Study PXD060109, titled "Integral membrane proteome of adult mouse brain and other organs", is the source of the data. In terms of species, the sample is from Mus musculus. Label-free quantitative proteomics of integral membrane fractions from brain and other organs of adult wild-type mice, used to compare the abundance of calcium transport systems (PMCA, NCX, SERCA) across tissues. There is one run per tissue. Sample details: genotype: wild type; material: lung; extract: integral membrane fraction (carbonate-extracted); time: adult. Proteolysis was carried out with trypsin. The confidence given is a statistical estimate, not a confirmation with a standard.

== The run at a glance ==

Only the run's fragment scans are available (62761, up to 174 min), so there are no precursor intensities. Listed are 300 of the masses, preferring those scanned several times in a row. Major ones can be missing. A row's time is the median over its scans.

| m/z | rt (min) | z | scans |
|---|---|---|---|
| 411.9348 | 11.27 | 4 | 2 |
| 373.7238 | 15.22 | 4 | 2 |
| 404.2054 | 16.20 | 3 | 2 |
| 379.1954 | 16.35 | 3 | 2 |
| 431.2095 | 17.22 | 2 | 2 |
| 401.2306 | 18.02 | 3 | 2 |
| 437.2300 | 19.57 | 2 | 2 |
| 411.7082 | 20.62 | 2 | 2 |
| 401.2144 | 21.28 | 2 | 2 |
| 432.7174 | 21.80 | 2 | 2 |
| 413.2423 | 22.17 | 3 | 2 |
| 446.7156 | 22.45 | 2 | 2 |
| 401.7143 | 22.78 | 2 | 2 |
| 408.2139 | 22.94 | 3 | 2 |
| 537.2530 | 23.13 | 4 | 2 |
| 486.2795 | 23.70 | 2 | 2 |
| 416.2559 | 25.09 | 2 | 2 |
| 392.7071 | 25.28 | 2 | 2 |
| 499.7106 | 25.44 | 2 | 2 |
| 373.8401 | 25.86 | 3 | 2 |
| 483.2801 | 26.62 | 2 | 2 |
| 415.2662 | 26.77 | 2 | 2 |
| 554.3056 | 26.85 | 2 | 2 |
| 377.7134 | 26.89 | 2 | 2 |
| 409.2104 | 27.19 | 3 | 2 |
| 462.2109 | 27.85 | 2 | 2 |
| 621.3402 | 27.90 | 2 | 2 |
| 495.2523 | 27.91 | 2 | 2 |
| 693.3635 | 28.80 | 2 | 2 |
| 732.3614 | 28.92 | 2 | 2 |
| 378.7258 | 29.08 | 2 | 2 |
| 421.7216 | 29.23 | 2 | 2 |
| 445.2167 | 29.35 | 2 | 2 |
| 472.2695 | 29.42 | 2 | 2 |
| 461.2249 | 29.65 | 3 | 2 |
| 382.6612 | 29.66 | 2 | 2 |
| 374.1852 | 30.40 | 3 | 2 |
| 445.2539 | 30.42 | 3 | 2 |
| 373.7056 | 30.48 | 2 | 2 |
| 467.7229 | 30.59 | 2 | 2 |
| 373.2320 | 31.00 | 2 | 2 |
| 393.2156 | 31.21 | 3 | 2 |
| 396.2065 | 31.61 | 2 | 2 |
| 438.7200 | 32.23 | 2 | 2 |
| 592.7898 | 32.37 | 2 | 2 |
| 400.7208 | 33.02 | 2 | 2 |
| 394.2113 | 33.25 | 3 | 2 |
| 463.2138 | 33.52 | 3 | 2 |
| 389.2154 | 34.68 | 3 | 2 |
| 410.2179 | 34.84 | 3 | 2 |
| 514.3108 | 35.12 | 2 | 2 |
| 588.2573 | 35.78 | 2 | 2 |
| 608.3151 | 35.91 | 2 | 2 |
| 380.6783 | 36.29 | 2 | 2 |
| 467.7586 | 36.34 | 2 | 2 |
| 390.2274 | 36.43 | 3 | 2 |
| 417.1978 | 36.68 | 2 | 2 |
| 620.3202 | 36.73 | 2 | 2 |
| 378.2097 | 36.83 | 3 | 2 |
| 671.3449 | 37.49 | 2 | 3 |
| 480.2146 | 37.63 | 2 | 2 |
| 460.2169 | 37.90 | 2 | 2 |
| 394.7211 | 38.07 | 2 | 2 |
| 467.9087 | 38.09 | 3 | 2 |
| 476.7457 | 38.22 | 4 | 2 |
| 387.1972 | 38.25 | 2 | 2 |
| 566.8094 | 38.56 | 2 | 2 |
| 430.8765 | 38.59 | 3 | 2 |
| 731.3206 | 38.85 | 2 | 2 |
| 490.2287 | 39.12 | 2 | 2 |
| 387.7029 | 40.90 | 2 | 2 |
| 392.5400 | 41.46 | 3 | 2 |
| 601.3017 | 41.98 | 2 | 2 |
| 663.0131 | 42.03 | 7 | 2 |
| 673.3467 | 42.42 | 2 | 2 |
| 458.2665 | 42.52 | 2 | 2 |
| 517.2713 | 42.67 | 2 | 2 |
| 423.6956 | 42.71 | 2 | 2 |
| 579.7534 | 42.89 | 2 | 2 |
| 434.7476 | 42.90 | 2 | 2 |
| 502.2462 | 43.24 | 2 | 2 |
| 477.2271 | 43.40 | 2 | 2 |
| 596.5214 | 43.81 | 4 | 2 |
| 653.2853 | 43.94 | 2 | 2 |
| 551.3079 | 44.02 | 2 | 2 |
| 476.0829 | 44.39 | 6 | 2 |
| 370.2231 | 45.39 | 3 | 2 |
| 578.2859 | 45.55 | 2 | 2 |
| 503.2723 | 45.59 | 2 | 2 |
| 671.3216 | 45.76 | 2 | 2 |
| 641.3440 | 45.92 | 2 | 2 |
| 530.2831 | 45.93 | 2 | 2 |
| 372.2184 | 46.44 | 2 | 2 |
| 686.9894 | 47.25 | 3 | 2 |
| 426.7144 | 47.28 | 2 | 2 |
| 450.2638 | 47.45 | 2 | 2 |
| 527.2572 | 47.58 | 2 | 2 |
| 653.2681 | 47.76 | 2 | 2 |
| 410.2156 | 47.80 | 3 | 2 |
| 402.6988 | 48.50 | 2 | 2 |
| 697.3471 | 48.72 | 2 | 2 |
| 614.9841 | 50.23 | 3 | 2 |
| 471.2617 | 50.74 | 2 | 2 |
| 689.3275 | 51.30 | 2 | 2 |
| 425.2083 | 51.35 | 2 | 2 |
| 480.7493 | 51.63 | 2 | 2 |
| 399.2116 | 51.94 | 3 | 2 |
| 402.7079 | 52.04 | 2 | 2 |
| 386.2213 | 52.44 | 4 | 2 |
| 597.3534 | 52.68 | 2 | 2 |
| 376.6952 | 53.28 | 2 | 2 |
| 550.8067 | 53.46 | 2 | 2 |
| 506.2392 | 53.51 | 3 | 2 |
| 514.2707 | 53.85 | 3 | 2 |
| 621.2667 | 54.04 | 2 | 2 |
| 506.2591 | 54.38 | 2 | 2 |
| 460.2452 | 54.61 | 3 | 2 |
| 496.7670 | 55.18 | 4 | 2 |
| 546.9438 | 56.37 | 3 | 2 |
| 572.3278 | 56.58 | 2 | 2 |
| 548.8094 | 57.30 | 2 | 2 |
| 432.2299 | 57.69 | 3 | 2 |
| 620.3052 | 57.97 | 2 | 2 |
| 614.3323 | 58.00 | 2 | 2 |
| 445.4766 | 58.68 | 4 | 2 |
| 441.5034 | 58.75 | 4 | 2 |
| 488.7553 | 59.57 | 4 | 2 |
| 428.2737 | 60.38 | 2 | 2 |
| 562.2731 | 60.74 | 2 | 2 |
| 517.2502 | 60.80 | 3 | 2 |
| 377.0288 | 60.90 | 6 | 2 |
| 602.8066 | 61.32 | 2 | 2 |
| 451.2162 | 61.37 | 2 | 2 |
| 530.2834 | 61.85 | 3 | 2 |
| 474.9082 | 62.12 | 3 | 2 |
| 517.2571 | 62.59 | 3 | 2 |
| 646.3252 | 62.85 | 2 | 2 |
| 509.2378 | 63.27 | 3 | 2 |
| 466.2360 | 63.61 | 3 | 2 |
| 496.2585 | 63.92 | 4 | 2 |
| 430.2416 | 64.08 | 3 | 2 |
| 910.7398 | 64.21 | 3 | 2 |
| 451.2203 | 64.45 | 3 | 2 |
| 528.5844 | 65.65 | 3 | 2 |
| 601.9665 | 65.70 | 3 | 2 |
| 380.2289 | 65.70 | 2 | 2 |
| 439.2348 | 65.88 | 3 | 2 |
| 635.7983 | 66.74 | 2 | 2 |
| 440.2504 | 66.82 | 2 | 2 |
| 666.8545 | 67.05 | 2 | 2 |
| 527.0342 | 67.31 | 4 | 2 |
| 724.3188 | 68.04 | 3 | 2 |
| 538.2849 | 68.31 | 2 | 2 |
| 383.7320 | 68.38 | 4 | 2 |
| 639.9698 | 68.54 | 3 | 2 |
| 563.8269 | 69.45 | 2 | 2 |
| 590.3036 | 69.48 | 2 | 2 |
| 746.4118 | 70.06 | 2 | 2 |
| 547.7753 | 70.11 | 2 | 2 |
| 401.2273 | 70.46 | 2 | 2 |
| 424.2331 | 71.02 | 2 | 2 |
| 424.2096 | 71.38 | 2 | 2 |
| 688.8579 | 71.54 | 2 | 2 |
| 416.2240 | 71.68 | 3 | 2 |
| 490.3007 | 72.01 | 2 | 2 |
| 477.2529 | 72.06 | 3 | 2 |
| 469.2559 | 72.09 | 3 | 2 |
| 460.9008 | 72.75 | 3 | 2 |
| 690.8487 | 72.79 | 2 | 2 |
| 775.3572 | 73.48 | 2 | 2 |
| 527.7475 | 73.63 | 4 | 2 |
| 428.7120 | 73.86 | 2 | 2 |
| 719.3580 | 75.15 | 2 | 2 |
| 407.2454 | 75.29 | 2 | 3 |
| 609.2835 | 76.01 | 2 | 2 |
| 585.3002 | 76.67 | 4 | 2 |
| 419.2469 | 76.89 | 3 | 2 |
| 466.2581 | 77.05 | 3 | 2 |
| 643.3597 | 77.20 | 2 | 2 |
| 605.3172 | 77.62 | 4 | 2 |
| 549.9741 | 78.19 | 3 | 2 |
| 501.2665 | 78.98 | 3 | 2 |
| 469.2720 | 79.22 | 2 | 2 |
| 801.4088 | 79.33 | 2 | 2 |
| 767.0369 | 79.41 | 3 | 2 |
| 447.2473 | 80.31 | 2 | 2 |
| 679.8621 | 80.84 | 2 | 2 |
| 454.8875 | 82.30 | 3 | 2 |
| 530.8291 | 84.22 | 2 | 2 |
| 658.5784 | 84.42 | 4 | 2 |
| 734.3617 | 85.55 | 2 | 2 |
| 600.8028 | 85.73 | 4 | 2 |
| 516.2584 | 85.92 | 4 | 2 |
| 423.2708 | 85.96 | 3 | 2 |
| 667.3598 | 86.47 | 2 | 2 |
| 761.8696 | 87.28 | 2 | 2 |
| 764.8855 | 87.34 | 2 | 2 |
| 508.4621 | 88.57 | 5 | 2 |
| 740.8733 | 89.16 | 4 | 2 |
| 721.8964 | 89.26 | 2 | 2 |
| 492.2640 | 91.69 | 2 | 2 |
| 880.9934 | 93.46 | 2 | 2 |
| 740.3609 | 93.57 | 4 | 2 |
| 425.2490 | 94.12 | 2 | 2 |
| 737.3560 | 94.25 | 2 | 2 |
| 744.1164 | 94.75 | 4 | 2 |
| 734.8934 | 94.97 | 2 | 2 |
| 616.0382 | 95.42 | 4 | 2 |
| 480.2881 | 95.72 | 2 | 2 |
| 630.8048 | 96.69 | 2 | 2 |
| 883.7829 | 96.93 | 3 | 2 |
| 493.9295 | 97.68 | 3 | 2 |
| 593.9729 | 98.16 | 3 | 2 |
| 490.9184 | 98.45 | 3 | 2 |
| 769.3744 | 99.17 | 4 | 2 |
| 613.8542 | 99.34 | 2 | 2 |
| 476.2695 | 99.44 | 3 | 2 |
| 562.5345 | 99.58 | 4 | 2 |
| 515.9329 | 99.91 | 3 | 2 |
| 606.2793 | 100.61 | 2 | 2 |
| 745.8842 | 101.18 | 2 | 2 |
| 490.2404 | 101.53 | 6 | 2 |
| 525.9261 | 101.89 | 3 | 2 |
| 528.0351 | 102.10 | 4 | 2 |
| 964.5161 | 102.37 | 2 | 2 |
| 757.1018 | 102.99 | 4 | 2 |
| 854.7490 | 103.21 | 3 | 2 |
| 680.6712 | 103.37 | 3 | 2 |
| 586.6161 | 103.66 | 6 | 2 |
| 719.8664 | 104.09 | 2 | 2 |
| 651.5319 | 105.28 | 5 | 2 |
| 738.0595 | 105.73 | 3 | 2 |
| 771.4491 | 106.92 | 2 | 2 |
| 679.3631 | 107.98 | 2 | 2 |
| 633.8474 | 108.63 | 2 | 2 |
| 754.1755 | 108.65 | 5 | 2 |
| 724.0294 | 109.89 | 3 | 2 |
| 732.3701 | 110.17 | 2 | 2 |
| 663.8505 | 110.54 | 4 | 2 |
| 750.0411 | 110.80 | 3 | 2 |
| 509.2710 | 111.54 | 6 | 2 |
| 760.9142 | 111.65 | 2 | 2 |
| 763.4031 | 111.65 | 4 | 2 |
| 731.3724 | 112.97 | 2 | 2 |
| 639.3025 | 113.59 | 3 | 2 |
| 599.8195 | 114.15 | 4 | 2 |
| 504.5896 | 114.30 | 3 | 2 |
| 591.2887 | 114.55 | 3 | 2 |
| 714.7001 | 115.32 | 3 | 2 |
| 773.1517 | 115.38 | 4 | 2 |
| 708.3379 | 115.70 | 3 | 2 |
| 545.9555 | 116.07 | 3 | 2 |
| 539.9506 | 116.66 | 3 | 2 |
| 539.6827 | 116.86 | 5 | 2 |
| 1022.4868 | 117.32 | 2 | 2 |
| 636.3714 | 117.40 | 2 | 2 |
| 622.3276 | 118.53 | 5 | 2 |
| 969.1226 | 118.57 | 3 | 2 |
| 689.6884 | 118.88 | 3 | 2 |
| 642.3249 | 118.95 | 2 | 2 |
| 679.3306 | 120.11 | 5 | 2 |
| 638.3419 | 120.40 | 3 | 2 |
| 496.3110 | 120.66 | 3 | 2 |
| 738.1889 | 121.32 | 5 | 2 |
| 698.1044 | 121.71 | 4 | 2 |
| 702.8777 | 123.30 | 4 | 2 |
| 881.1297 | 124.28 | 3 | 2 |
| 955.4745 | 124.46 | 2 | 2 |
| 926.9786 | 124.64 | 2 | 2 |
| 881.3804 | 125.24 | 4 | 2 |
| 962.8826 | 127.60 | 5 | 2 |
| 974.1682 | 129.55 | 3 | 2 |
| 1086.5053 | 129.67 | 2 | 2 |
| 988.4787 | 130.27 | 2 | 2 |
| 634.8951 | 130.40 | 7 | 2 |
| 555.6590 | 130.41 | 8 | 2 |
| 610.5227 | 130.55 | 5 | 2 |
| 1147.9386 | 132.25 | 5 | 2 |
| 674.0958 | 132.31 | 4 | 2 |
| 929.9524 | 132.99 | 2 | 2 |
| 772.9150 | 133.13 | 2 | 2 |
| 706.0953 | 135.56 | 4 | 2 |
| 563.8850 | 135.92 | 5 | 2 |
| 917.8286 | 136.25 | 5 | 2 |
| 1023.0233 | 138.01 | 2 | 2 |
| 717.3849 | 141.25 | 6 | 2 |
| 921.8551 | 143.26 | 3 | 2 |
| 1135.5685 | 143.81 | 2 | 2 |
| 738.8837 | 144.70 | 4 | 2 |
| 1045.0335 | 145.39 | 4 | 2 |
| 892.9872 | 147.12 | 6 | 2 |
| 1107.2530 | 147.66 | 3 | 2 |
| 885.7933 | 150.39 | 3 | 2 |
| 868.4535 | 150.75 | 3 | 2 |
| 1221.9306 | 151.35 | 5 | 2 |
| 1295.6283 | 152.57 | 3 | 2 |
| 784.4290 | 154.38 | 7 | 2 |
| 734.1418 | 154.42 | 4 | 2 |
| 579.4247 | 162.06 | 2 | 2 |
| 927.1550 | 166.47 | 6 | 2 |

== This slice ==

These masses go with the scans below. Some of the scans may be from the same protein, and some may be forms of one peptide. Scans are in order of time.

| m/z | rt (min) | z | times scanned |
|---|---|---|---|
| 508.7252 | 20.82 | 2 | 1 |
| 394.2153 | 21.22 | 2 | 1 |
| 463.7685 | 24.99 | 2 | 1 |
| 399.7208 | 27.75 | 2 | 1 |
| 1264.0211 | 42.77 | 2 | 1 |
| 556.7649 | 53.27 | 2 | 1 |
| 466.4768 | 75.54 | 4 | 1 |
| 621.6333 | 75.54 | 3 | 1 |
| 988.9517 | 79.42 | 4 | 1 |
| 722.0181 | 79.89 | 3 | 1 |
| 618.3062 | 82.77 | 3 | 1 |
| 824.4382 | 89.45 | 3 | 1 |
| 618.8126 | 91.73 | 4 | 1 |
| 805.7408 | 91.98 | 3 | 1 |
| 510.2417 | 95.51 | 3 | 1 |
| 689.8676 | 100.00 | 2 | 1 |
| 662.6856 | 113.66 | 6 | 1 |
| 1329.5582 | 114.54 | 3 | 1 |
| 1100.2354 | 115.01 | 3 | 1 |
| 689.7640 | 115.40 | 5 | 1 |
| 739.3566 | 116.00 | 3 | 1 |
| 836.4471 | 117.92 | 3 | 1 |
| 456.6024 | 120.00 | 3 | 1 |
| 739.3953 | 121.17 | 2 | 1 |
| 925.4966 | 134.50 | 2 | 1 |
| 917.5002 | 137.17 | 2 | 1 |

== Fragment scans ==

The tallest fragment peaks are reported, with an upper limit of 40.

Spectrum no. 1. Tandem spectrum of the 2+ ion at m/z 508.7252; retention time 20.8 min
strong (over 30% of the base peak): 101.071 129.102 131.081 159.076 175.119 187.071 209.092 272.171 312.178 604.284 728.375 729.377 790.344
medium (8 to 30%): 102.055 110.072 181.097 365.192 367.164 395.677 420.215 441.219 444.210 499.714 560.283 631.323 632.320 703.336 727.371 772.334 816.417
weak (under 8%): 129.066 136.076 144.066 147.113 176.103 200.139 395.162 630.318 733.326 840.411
Call: EPGEYEHR (confidence 99%)
Interpreted peaks: 175.119 (y1) | 209.092 (b2-18) | 604.284 (y4) | 790.344 (y6) | 312.178 (y2) | 110.072 (Imm-H) | 441.219 (y3) | 102.055 (a1) | 772.334 (y6-18) | 367.164 (y5^2) | 395.677 (y6^2) | 136.076 (Imm-Y) | 733.326 (y5)

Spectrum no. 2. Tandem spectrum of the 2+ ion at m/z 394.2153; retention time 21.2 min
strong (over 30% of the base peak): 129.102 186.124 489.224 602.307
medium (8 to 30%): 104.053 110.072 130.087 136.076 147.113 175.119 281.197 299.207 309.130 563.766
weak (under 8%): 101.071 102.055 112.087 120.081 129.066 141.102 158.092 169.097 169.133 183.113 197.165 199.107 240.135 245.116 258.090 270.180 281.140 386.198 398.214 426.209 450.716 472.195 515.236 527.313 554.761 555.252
Call: GKLPC[Carbamidomethyl]GR (confidence 85%)
Interpreted peaks: 489.224 (y4) | 186.124 (b2) | 602.307 (y5) | 281.197 (b3-18) | 299.207 (b3) | 175.119 (y1) | 245.116 (y4^2) | 169.097 (b2-17) | 472.195 (y4-17) | 112.087 (Imm-R-17) | 258.090 (internal PC[Carbamidomethyl]) | 158.092 (y1-17)

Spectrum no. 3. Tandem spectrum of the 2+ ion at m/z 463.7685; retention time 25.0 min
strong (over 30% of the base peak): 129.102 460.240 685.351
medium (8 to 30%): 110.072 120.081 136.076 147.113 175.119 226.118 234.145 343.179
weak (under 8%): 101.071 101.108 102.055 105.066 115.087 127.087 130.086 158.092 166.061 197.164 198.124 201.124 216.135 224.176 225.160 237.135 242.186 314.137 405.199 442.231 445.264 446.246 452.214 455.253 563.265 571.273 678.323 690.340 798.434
Call: KLPQPESK (confidence 99%)
Interpreted peaks: 129.102 (y1-18) | 685.351 (y6) | 460.240 (y4) | 234.145 (y2) | 226.118 (internal PQ) | 343.179 (y6^2) | 147.113 (y1) | 130.086 (y1-17) | 798.434 (y7) | 242.186 (b2) | 224.176 (b2-18) | 452.214 (internal PQPE) | 102.055 (Imm-E) | 101.108 (a1) | 571.273 (y5-17) | 442.231 (y4-18) | 101.071 (Imm-Q) | 455.253 (parent-17^2) | 314.137 (internal PES) | 225.160 (b2-17) | 216.135 (y2-18) | 198.124 (internal PQ-28)

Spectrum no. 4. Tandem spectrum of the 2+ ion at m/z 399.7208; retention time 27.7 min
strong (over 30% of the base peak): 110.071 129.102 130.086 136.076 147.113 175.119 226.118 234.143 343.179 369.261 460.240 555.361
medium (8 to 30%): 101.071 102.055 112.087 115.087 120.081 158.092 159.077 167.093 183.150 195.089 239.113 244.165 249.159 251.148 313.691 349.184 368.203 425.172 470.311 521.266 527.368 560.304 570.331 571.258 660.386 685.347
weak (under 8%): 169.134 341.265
Compared with scan 3, this peptide measures about 128.10 Da lighter. Recurring here: scan 3's y1, y2, y4, y6 and y6^2.
Call: LPQPESK (confidence 95%)
Interpreted peaks: 129.102 (y1-18) | 460.240 (y4) | 147.113 (y1) | 343.179 (y6^2) | 130.086 (y1-17) | 234.143 (y2) | 685.347 (y6) | 101.071 (Imm-Q) | 183.150 (a2) | 102.055 (Imm-E)

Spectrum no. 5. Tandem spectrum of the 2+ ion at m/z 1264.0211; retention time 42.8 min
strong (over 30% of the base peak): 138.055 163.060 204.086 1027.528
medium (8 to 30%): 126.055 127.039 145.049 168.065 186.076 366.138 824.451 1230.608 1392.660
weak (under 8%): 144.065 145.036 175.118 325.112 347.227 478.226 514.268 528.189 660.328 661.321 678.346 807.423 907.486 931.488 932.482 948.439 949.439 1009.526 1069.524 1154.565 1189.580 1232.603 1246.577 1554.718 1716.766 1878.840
Call: YSN[Glycan:HexNAc2Hex8]LSLK (confidence 90%)
Interpreted peaks: 1027.528 (Y1) | 204.086 (HexNAc oxonium) | 138.055 (HexNAc fragment oxonium) | 168.065 (HexNAc-2H2O oxonium) | 1230.608 (Y2) | 186.076 (HexNAc-H2O oxonium) | 824.451 (Y0) | 366.138 (HexHexNAc oxonium) | 1392.660 (Y3) | 1554.718 (Y4) | 144.065 (HexNAc fragment oxonium) | 514.268 (Y1^2) | 478.226 (b4) | 1716.766 (Y5) | 528.189 (Hex2HexNAc oxonium) | 347.227 (y3) | 678.346 (b6) | 660.328 (b6-18) | 661.321 (b6-17)

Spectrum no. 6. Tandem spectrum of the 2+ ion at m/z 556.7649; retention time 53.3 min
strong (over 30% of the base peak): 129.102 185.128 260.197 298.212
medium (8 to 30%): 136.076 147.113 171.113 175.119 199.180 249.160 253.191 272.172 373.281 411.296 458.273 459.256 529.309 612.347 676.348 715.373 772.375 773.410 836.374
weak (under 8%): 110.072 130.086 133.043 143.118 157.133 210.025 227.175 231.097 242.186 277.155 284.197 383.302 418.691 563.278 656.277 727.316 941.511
Call: YLC[Carbamidomethyl]M[Oxidation]ASVPR (confidence 99%)
Interpreted peaks: 136.076 (Imm-Y) | 249.160 (a2) | 772.375 (y7-64) | 529.309 (y5) | 836.374 (y7) | 272.172 (y2) | 676.348 (y6) | 175.119 (y1) | 612.347 (y6-64) | 458.273 (y4) | 418.691 (y7^2) | 133.043 (Imm-C(cam)) | 277.155 (b2)

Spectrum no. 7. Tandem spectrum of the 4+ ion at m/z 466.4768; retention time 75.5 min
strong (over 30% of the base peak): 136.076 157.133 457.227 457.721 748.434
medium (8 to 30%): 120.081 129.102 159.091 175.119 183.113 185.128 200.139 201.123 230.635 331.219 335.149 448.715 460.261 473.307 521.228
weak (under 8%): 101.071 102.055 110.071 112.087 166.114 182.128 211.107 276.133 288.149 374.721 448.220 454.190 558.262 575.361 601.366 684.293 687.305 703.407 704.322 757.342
Call: IKHLLEEDGGSYWC[Carbamidomethyl]R (confidence 90%)
Interpreted peaks: 136.076 (Imm-Y) | 175.119 (y1) | 521.228 (y3) | 335.149 (y2) | 159.091 (Imm-W) | 102.055 (Imm-E) | 112.087 (Imm-R-17) | 684.293 (y4) | 110.071 (Imm-H)

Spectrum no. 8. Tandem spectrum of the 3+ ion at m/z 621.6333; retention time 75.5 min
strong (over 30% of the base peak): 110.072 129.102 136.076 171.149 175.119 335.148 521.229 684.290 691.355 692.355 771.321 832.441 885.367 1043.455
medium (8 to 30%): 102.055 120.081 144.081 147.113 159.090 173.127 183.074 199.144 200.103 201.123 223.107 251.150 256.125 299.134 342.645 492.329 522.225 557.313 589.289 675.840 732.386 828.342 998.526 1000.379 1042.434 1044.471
The same neutral mass as scan 7, at another charge and at about the same time. Recurring here: scan 7's y1, y2, y3 and y4.
Call: IKHLLEEDGGSYWC[Carbamidomethyl]R (confidence 98%)
Interpreted peaks: 521.229 (y3) | 136.076 (Imm-Y) | 684.290 (y4) | 885.367 (y7) | 110.072 (Imm-H) | 175.119 (y1) | 335.148 (y2) | 771.321 (y5) | 1000.379 (y8) | 828.342 (y6) | 251.150 (internal HL) | 159.090 (Imm-W) | 102.055 (Imm-E) | 492.329 (b4) | 342.645 (y4^2)

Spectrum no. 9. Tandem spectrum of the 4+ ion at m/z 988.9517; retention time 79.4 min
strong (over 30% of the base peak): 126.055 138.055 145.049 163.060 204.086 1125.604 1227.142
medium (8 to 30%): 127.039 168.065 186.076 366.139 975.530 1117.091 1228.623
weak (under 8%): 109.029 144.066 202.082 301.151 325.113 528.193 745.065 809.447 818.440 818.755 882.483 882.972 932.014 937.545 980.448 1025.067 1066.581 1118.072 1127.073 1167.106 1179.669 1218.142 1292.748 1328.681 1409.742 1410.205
Call: SN[Glycan:HexNAc2Hex8]VSVEENVILEKPSHVELK (confidence 90%)
Interpreted peaks: 1227.142 (Y1^2) | 204.086 (HexNAc oxonium) | 138.055 (HexNAc fragment oxonium) | 1125.604 (Y0^2) | 168.065 (HexNAc-2H2O oxonium) | 366.139 (HexHexNAc oxonium) | 186.076 (HexNAc-H2O oxonium) | 975.530 (y17^2) | 882.483 (y15^2) | 1025.067 (y18^2) | 809.447 (y7) | 1328.681 (Y2^2) | 932.014 (y16^2) | 937.545 (y8) | 301.151 (b3) | 818.440 (Y1^3) | 1179.669 (y10) | 144.066 (HexNAc fragment oxonium) | 1292.748 (y11) | 202.082 (b2) | 528.193 (Hex2HexNAc oxonium) | 1066.581 (y9)

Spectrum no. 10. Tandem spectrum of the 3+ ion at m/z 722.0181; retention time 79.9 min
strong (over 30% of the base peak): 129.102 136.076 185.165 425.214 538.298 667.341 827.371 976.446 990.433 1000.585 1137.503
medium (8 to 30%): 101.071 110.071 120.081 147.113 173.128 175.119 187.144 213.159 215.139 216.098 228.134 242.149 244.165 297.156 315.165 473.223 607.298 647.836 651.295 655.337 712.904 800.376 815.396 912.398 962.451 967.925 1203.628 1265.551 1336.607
Call: LVKEDKDAQFYC[Carbamidomethyl]ELSYR (confidence 99%)
Interpreted peaks: 827.371 (y6) | 185.165 (a2) | 990.433 (y7) | 976.446 (y15^2) | 1137.503 (y8) | 136.076 (Imm-Y) | 667.341 (y5) | 425.214 (y3) | 538.298 (y4) | 120.081 (Imm-F) | 175.119 (y1) | 101.071 (Imm-Q) | 213.159 (b2) | 912.398 (y14^2) | 315.165 (internal KDA) | 651.295 (y15^3) | 1336.607 (y10) | 967.925 (y15-17^2) | 1265.551 (y9)

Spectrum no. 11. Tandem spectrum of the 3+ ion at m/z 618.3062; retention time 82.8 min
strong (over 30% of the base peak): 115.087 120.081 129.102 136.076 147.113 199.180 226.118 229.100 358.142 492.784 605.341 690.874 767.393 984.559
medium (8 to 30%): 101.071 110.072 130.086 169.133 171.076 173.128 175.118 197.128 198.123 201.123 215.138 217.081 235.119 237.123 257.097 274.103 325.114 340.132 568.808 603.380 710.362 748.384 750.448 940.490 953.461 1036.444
Call: C[Pyro-carbamidomethyl]LTDGNPQPHFTINKK (confidence 75%)
Interpreted peaks: 984.559 (y8) | 226.118 (internal PQ) | 229.100 (a2) | 120.081 (Imm-F) | 605.341 (y10^2) | 129.102 (y1-18) | 492.784 (y8^2) | 358.142 (b3) | 147.113 (y1) | 690.874 (y12^2) | 217.081 (internal TD) | 748.384 (y13^2) | 110.072 (Imm-H) | 235.119 (internal PH) | 198.123 (internal PQ-28) | 257.097 (b2) | 130.086 (y1-17) | 340.132 (b3-18) | 101.071 (Imm-Q) | 274.103 (internal TDG) | 750.448 (y6) | 603.380 (y5) | 197.128 (internal LT-18) | 215.138 (internal LT) | 710.362 (internal PHFTIN)

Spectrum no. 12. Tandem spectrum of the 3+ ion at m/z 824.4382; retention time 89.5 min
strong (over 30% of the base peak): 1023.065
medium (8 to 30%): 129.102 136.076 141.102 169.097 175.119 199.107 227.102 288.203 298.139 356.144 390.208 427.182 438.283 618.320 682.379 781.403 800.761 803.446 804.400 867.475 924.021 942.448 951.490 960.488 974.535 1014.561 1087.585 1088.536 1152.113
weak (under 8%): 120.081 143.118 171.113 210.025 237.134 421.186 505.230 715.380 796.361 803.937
Call: APEEPTIQANVVGIHVDRQELR (confidence 90%)
Interpreted peaks: 1023.065 (y18^2) | 867.475 (y15^2) | 356.144 (internal PEE) | 1087.585 (y19^2) | 1152.113 (y20^2) | 427.182 (b4) | 141.102 (a2) | 169.097 (b2) | 298.139 (b3) | 227.102 (internal PE) | 175.119 (y1) | 803.446 (y14^2) | 974.535 (y17^2) | 1014.561 (y18-17^2) | 924.021 (y16^2) | 288.203 (y2) | 800.761 (y21^3) | 199.107 (internal PT) | 171.113 (internal GI) | 237.134 (internal HV) | 143.118 (internal GI-28)

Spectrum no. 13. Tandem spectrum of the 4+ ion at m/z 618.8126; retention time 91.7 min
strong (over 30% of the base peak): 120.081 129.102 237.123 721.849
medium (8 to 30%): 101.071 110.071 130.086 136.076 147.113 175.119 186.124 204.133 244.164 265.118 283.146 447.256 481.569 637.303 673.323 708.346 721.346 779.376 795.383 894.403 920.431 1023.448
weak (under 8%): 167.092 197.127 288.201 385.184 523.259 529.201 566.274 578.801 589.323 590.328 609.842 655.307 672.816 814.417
Call: QLFH[Carbamidomethyl]PEQLITGKEDAANNYAR (confidence 30%) / [Carbamidomethyl]-QLFHPEQLITGKEDAANNYAR (confidence 5%)
Localization is not certain.
Interpreted peaks, assuming the first: 120.081 (Imm-F) | 136.076 (Imm-Y) | 175.119 (y1) | 101.071 (a1) | 779.376 (y7) | 894.403 (y8) | 110.071 (Imm-H) | 283.146 (b4-18^2) | 920.431 (b7-17) | 637.303 (y5) | 708.346 (y6) | 1023.448 (y9) | 566.274 (b4-17) | 655.307 (y12^2) | 523.259 (y4)

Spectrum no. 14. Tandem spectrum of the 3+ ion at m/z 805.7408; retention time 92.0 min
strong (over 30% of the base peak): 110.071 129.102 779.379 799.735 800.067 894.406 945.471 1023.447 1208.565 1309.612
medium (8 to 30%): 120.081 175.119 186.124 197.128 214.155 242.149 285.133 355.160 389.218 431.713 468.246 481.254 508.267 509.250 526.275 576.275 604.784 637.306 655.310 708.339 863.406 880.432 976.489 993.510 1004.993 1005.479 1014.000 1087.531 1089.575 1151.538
Call: QLFHPEQLITGKEDAANNYAR (confidence 99%)
Interpreted peaks: 945.471 (y17^2) | 800.067 (parent-17^3) | 1023.447 (y9) | 894.406 (y8) | 1309.612 (y12) | 779.379 (y7) | 799.735 (parent-18^3) | 110.071 (Imm-H) | 1208.565 (y11) | 214.155 (a2) | 708.339 (y6) | 509.250 (b4-17) | 976.489 (b8-17) | 186.124 (internal GK) | 993.510 (b8) | 242.149 (b2) | 655.310 (y12^2) | 355.160 (internal PEQ) | 468.246 (internal PEQL) | 863.406 (b7-17) | 637.306 (y5) | 1089.575 (b9-17) | 285.133 (internal FH) | 1087.531 (y19^2) | 604.784 (y11^2) | 431.713 (b7-18^2) | 175.119 (y1) | 1014.000 (y18^2) | 1004.993 (y18-18^2) | 1005.479 (y18-17^2) | 389.218 (b3) | 120.081 (Imm-F) | 1151.538 (y10) | 508.267 (b4-18) | 880.432 (b7) | 576.275 (y10^2) | 526.275 (b4)

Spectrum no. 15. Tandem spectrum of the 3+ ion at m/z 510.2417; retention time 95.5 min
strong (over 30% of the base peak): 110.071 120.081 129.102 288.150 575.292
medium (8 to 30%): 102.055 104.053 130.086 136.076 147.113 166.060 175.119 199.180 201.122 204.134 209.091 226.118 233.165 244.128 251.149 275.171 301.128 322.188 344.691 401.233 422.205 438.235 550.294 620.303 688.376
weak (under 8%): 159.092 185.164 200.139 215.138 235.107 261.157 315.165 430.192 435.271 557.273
Call: no reliable match

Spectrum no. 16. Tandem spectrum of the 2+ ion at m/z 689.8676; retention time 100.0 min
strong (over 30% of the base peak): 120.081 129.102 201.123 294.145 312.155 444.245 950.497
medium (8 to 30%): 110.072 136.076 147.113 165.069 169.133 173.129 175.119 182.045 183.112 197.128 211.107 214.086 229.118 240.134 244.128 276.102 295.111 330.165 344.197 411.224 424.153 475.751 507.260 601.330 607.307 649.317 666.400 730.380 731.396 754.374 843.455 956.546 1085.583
Call: EVTVPVFYPAEK (confidence 99%)
Interpreted peaks: 950.497 (y8) | 444.245 (y4) | 312.155 (b3-18) | 201.123 (a2) | 129.102 (y1-18) | 120.081 (Imm-F) | 136.076 (Imm-Y) | 229.118 (b2) | 330.165 (b3) | 754.374 (y6) | 607.307 (y5) | 197.128 (internal VP) | 169.133 (internal VP-28) | 344.197 (internal PVF) | 211.107 (b2-18) | 475.751 (y8^2) | 411.224 (b4-18) | 147.113 (y1) | 507.260 (internal PVFY)
Another precursor seems to contribute: FM[Oxidation]ELLEPLSER [z=2] - 175.119 (y1) | 295.111 (b2) | 424.153 (b3) | 601.330 (y5) | 843.455 (y7) | 956.546 (y8) | 1085.583 (y9)

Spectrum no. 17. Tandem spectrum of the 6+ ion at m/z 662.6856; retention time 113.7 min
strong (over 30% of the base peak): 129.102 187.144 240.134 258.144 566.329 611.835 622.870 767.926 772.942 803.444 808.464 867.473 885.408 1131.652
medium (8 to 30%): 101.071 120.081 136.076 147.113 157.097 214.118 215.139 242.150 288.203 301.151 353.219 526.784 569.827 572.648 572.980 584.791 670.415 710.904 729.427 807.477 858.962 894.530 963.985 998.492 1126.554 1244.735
Compared with scan 12, this peptide measures about 1499.78 Da heavier. Shared peaks include that scan's y2, y14^2 and y15^2.
Call: LQDHYVELQVFKAPEEPTIQANVVGIHVDRQELR (confidence 90%)
Interpreted peaks: 611.835 (y10^2) | 803.444 (y14^2) | 767.926 (y13^2) | 867.473 (y15^2) | 885.408 (b7) | 120.081 (Imm-F) | 288.203 (y2) | 710.904 (y12^2) | 136.076 (Imm-Y) | 998.492 (b8) | 858.962 (y15-17^2) | 101.071 (Imm-Q) | 963.985 (b16^2) | 1126.554 (b9) | 242.150 (b2) | 526.784 (y8^2)
Another precursor seems to contribute: GVTIASGGVLPNIHPELLAK [z=3] - 147.113 (y1) | 157.097 (b2) | 258.144 (b3) | 670.415 (y6) | 807.477 (y7) | 1131.652 (y10) | 1244.735 (y11)

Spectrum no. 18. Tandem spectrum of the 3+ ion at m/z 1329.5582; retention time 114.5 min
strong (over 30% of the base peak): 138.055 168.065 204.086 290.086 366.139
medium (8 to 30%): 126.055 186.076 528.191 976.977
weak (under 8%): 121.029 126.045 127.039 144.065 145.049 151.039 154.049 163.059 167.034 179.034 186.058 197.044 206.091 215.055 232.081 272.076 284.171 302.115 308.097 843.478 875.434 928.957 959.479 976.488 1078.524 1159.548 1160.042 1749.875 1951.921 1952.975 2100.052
Call: unidentified

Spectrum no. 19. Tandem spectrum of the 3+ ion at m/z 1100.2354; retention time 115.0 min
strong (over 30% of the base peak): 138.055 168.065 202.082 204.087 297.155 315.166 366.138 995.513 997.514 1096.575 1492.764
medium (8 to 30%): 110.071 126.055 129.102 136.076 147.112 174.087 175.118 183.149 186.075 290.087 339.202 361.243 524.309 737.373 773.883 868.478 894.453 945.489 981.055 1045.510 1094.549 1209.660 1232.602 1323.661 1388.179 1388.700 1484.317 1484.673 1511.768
Call: NSLPLQEEENRVHIQSSQIVESSGLYTLK (confidence 90%)
Interpreted peaks: 1492.764 (y26^2) | 315.166 (b3) | 202.082 (b2) | 995.513 (y26^3) | 1096.575 (y10) | 297.155 (b3-18) | 997.514 (y9) | 868.478 (y8) | 773.883 (b13^2) | 894.453 (b15^2) | 945.489 (y17^2) | 136.076 (Imm-Y) | 1388.179 (b25^2) | 1511.768 (y14) | 1209.660 (y11) | 339.202 (y6-17^2) | 361.243 (y3) | 147.112 (y1) | 110.071 (Imm-H) | 129.102 (y1-18) | 1094.549 (parent-17^3) | 1045.510 (b18^2) | 1323.661 (y23^2) | 524.309 (y4) | 174.087 (a2)

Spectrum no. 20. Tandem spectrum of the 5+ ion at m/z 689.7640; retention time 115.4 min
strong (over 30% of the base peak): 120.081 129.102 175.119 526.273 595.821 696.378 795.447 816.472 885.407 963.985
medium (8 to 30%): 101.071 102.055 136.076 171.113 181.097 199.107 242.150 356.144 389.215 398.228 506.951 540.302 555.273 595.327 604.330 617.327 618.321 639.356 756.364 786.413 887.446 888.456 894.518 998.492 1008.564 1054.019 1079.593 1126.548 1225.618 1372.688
Compared with scan 17, the neutral mass is about 526.29 Da lighter. Recurring here: scan 17's b2, b7, b8, b9 and b16^2. Moved by the same mass, divided by the ion's charge: scan 17's y14^2 to 540.302 (y10^2 here), y15^2 to 604.330 (y11^2 here).
Call: LQDHYVELQVFKAPEEPTIQANVVGIHVDR (confidence 99%)
Interpreted peaks: 696.378 (y6) | 795.447 (y7) | 120.081 (Imm-F) | 885.407 (b7) | 526.273 (y4) | 595.821 (y11-17^2) | 963.985 (b16^2) | 175.119 (y1) | 998.492 (b8) | 540.302 (y10^2) | 242.150 (b2) | 356.144 (internal PEE) | 1126.548 (b9) | 595.327 (y11-18^2) | 604.330 (y11^2) | 506.951 (y14^3) | 1079.593 (y10) | 101.071 (Imm-Q) | 398.228 (y7^2) | 1008.564 (y9) | 136.076 (Imm-Y) | 1225.618 (b10) | 102.055 (Imm-E) | 756.364 (b6) | 1054.019 (b18-18^2) | 199.107 (internal PT) | 786.413 (b13^2) | 894.518 (y8) | 181.097 (internal PT-18) | 1372.688 (b11) | 171.113 (internal GI) | 389.215 (y3) | 639.356 (y5)

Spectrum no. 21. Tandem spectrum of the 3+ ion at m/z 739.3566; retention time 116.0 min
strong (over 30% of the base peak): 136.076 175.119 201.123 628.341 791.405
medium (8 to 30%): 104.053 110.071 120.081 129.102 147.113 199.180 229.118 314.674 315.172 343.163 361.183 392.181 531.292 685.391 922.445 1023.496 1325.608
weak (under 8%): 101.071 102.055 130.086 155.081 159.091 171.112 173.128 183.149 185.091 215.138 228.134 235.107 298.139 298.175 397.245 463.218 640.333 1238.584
Call: no reliable match

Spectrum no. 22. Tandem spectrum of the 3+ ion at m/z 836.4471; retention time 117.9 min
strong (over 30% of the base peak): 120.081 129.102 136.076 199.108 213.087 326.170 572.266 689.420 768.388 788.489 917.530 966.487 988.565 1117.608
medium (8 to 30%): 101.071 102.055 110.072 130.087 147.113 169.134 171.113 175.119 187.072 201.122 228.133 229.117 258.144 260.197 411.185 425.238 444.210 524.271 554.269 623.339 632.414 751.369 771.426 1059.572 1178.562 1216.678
Call: GEEKQPVPTPDLVEAEVGSTALLK (confidence 99%)
Interpreted peaks: 689.420 (y7) | 1117.608 (y11) | 768.388 (b7) | 988.565 (y10) | 788.489 (y8) | 917.530 (y9) | 129.102 (y1-18) | 326.170 (internal PDL) | 572.266 (b5) | 213.087 (internal PD) | 966.487 (b9) | 199.108 (internal PT) | 1216.678 (y12) | 147.113 (y1) | 411.185 (internal PTPD) | 171.113 (internal PT-28) | 101.071 (Imm-Q) | 425.238 (internal PDLV) | 258.144 (internal EK) | 260.197 (y2) | 229.117 (internal DL) | 623.339 (internal PTPDLV) | 1178.562 (b11) | 102.055 (Imm-E) | 771.426 (y15^2) | 187.072 (b2) | 444.210 (b4) | 130.087 (y1-17) | 524.271 (internal PTPDL) | 201.122 (internal DL-28) | 751.369 (b7-17)

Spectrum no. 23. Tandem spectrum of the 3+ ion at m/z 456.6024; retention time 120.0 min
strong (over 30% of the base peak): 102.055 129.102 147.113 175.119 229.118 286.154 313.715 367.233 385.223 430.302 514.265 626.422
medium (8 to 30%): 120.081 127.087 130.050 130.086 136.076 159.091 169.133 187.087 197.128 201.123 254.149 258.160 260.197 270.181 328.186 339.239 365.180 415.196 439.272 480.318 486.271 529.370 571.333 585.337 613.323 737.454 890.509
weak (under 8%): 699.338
Call: VWVEVEPVGLLK (confidence 99%)
Interpreted peaks: 626.422 (y6) | 286.154 (b2) | 102.055 (Imm-E) | 514.265 (b4) | 430.302 (y4) | 313.715 (y6^2) | 229.118 (internal VE) | 367.233 (internal PVGL) | 147.113 (y1) | 385.223 (b3) | 129.102 (y1-18) | 201.123 (internal VE-28) | 258.160 (a2) | 529.370 (y5) | 169.133 (internal PV-28) | 260.197 (y2) | 254.149 (internal PVG) | 328.186 (internal VEV) | 415.196 (internal WVE) | 159.091 (Imm-W) | 197.128 (internal PV) | 130.086 (y1-17) | 737.454 (y7-18) | 480.318 (internal PVGLL) | 486.271 (a4) | 270.181 (internal VGL)

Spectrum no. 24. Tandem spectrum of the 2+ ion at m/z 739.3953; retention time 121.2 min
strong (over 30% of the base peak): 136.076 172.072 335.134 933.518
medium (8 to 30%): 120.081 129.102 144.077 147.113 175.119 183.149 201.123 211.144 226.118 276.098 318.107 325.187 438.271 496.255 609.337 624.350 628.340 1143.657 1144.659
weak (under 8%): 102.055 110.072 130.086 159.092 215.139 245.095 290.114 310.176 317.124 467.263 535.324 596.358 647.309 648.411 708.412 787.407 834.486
Call: NGYPIPQVLWYK (confidence 99%)
Interpreted peaks: 136.076 (Imm-Y) | 335.134 (b3) | 172.072 (b2) | 933.518 (y7) | 1144.659 (y9 isotope) | 1143.657 (y9) | 183.149 (internal PI-28) | 325.187 (internal PQV) | 129.102 (y1-18) | 438.271 (internal IPQV) | 226.118 (internal PQ) | 318.107 (b3-17) | 496.255 (y3) | 609.337 (y4) | 144.077 (a2) | 624.350 (internal PQVLW) | 211.144 (internal PI) | 147.113 (y1) | 467.263 (y7^2) | 648.411 (internal PIPQVL) | 317.124 (b3-18) | 535.324 (internal PIPQV) | 787.407 (internal PQVLWY) | 310.176 (y2) | 159.092 (Imm-W) | 130.086 (y1-17) | 708.412 (y5)

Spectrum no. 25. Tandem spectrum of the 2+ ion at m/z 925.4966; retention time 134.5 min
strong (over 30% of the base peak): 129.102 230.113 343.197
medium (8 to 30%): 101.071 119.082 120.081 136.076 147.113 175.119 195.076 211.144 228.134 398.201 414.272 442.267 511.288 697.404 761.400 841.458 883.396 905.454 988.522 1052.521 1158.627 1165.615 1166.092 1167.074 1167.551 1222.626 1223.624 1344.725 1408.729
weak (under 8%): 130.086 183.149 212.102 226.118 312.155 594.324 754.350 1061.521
Call: TQLVSVGIFGSPWM[Oxidation]ALK (confidence 99%)
Interpreted peaks: 230.113 (b2) | 343.197 (b3) | 129.102 (y1-18) | 1223.624 (y11 isotope) | 120.081 (Imm-F) | 1222.626 (y11) | 761.400 (y6) | 1052.521 (y9) | 1158.627 (y11-64) | 905.454 (y8) | 988.522 (y9-64) | 697.404 (y6-64) | 511.288 (b5-18) | 1408.729 (y13) | 147.113 (y1) | 1344.725 (y13-64) | 841.458 (y8-64) | 101.071 (Imm-Q) | 442.267 (b4) | 414.272 (a4) | 1165.615 (y10) | 130.086 (y1-17) | 212.102 (b2-18)
Another precursor seems to contribute: LNKPFLFDTKPLIVQYEVNFQNGIEC[Carbamidomethyl]GGAYVK [z=4] - 228.134 (b2) | 594.324 (y6) | 754.350 (y7) | 883.396 (y8) | 1167.551 (y11)

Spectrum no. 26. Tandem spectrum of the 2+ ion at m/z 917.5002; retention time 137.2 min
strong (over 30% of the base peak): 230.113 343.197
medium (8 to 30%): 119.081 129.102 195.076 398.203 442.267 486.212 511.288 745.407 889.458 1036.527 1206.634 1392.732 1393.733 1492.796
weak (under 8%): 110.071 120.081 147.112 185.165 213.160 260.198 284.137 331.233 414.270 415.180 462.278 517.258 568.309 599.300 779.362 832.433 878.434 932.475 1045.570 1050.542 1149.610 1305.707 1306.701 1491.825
Against scan 25, the neutral mass is about 15.99 Da lighter. Shared peaks include scan 25's b2, b3, b4 and y1. Moved by the same mass: scan 25's y6 to 745.407, y8 to 889.458, y9 to 1036.527, y10 to 1149.610, y11 to 1206.634.
Call: TQLVSVGIFGSPWMALK (confidence 99%)
Interpreted peaks: 230.113 (b2) | 343.197 (b3) | 1206.634 (y11) | 745.407 (y6) | 1393.733 (y13 isotope) | 1036.527 (y9) | 889.458 (y8) | 1392.732 (y13) | 511.288 (b5-18) | 129.102 (y1-18) | 442.267 (b4) | 120.081 (Imm-F) | 147.112 (y1) | 832.433 (y7) | 1306.701 (y12 isotope) | 331.233 (y3) | 462.278 (y4) | 415.180 (internal PWM) | 1305.707 (y12) | 284.137 (internal PW) | 414.270 (a4) | 185.165 (internal LV-28) | 213.160 (internal LV) | 260.198 (y2) | 1149.610 (y10) | 599.300 (internal PWMAL)

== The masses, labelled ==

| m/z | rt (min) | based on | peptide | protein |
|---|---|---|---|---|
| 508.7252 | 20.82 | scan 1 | EPGEYEHR | Mcam |
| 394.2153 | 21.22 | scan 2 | GKLPC[Carbamidomethyl]GR | Mcam |
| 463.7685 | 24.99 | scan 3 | KLPQPESK | Mcam |
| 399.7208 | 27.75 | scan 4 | LPQPESK | Mcam |
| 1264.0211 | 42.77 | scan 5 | YSN[Glycan:HexNAc2Hex8]LSLK | Emb |
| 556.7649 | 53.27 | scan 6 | YLC[Carbamidomethyl]M[Oxidation]ASVPR | Mcam |
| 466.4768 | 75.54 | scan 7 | IKHLLEEDGGSYWC[Carbamidomethyl]R | Emb |
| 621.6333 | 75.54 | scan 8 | IKHLLEEDGGSYWC[Carbamidomethyl]R | Emb |
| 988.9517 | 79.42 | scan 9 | SN[Glycan:HexNAc2Hex8]VSVEENVILEKPSHVELK | Emb |
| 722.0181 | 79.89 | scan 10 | LVKEDKDAQFYC[Carbamidomethyl]ELSYR | Mcam |
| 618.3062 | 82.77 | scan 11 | C[Pyro-carbamidomethyl]LTDGNPQPHFTINKK (uncertain) | Mcam, if the peptide is right |
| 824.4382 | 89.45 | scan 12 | APEEPTIQANVVGIHVDRQELR | Mcam |
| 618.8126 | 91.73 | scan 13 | QLFH[Carbamidomethyl]PEQLITGKEDAANNYAR (only a guess) | Tuba1b (or a close relative), if the peptide is right |
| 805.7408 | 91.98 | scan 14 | QLFHPEQLITGKEDAANNYAR | Tuba1b (or a close relative) |
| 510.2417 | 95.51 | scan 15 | unknown | - |
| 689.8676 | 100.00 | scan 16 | EVTVPVFYPAEK | Mcam |
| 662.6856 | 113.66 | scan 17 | LQDHYVELQVFKAPEEPTIQANVVGIHVDRQELR | Mcam |
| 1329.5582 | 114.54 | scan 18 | unknown | - |
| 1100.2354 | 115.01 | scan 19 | NSLPLQEEENRVHIQSSQIVESSGLYTLK | Mcam |
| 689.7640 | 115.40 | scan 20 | LQDHYVELQVFKAPEEPTIQANVVGIHVDR | Mcam |
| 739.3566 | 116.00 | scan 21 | unknown | - |
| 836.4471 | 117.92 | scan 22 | GEEKQPVPTPDLVEAEVGSTALLK | Mcam |
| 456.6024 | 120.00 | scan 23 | VWVEVEPVGLLK | Mcam |
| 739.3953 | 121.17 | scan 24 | NGYPIPQVLWYK | Mcam |
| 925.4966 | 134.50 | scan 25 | TQLVSVGIFGSPWM[Oxidation]ALK | Mcam |
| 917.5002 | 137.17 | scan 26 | TQLVSVGIFGSPWMALK | Mcam |

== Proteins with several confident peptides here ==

- Scans 1, 2, 3, 4, 6, 10, 12, 16, 17, 19, 20, 22, 23, 24, 25 and 26: 15 peptides of Cell surface glycoprotein MUC18 (Mcam, Q8R2Y2). These scans cover residues 26-49, 86-93, 125-158, 167-207, 214-230, 242-265, 407-415, 422-438, 553-560 and 588-594 of its 648 residues. Scan 11 may belong here too.
- Scans 5, 7, 8 and 9: 3 peptides of Embigin (Emb, P21995). These scans cover residues 53-59, 69-88 and 227-241 of its 330 residues.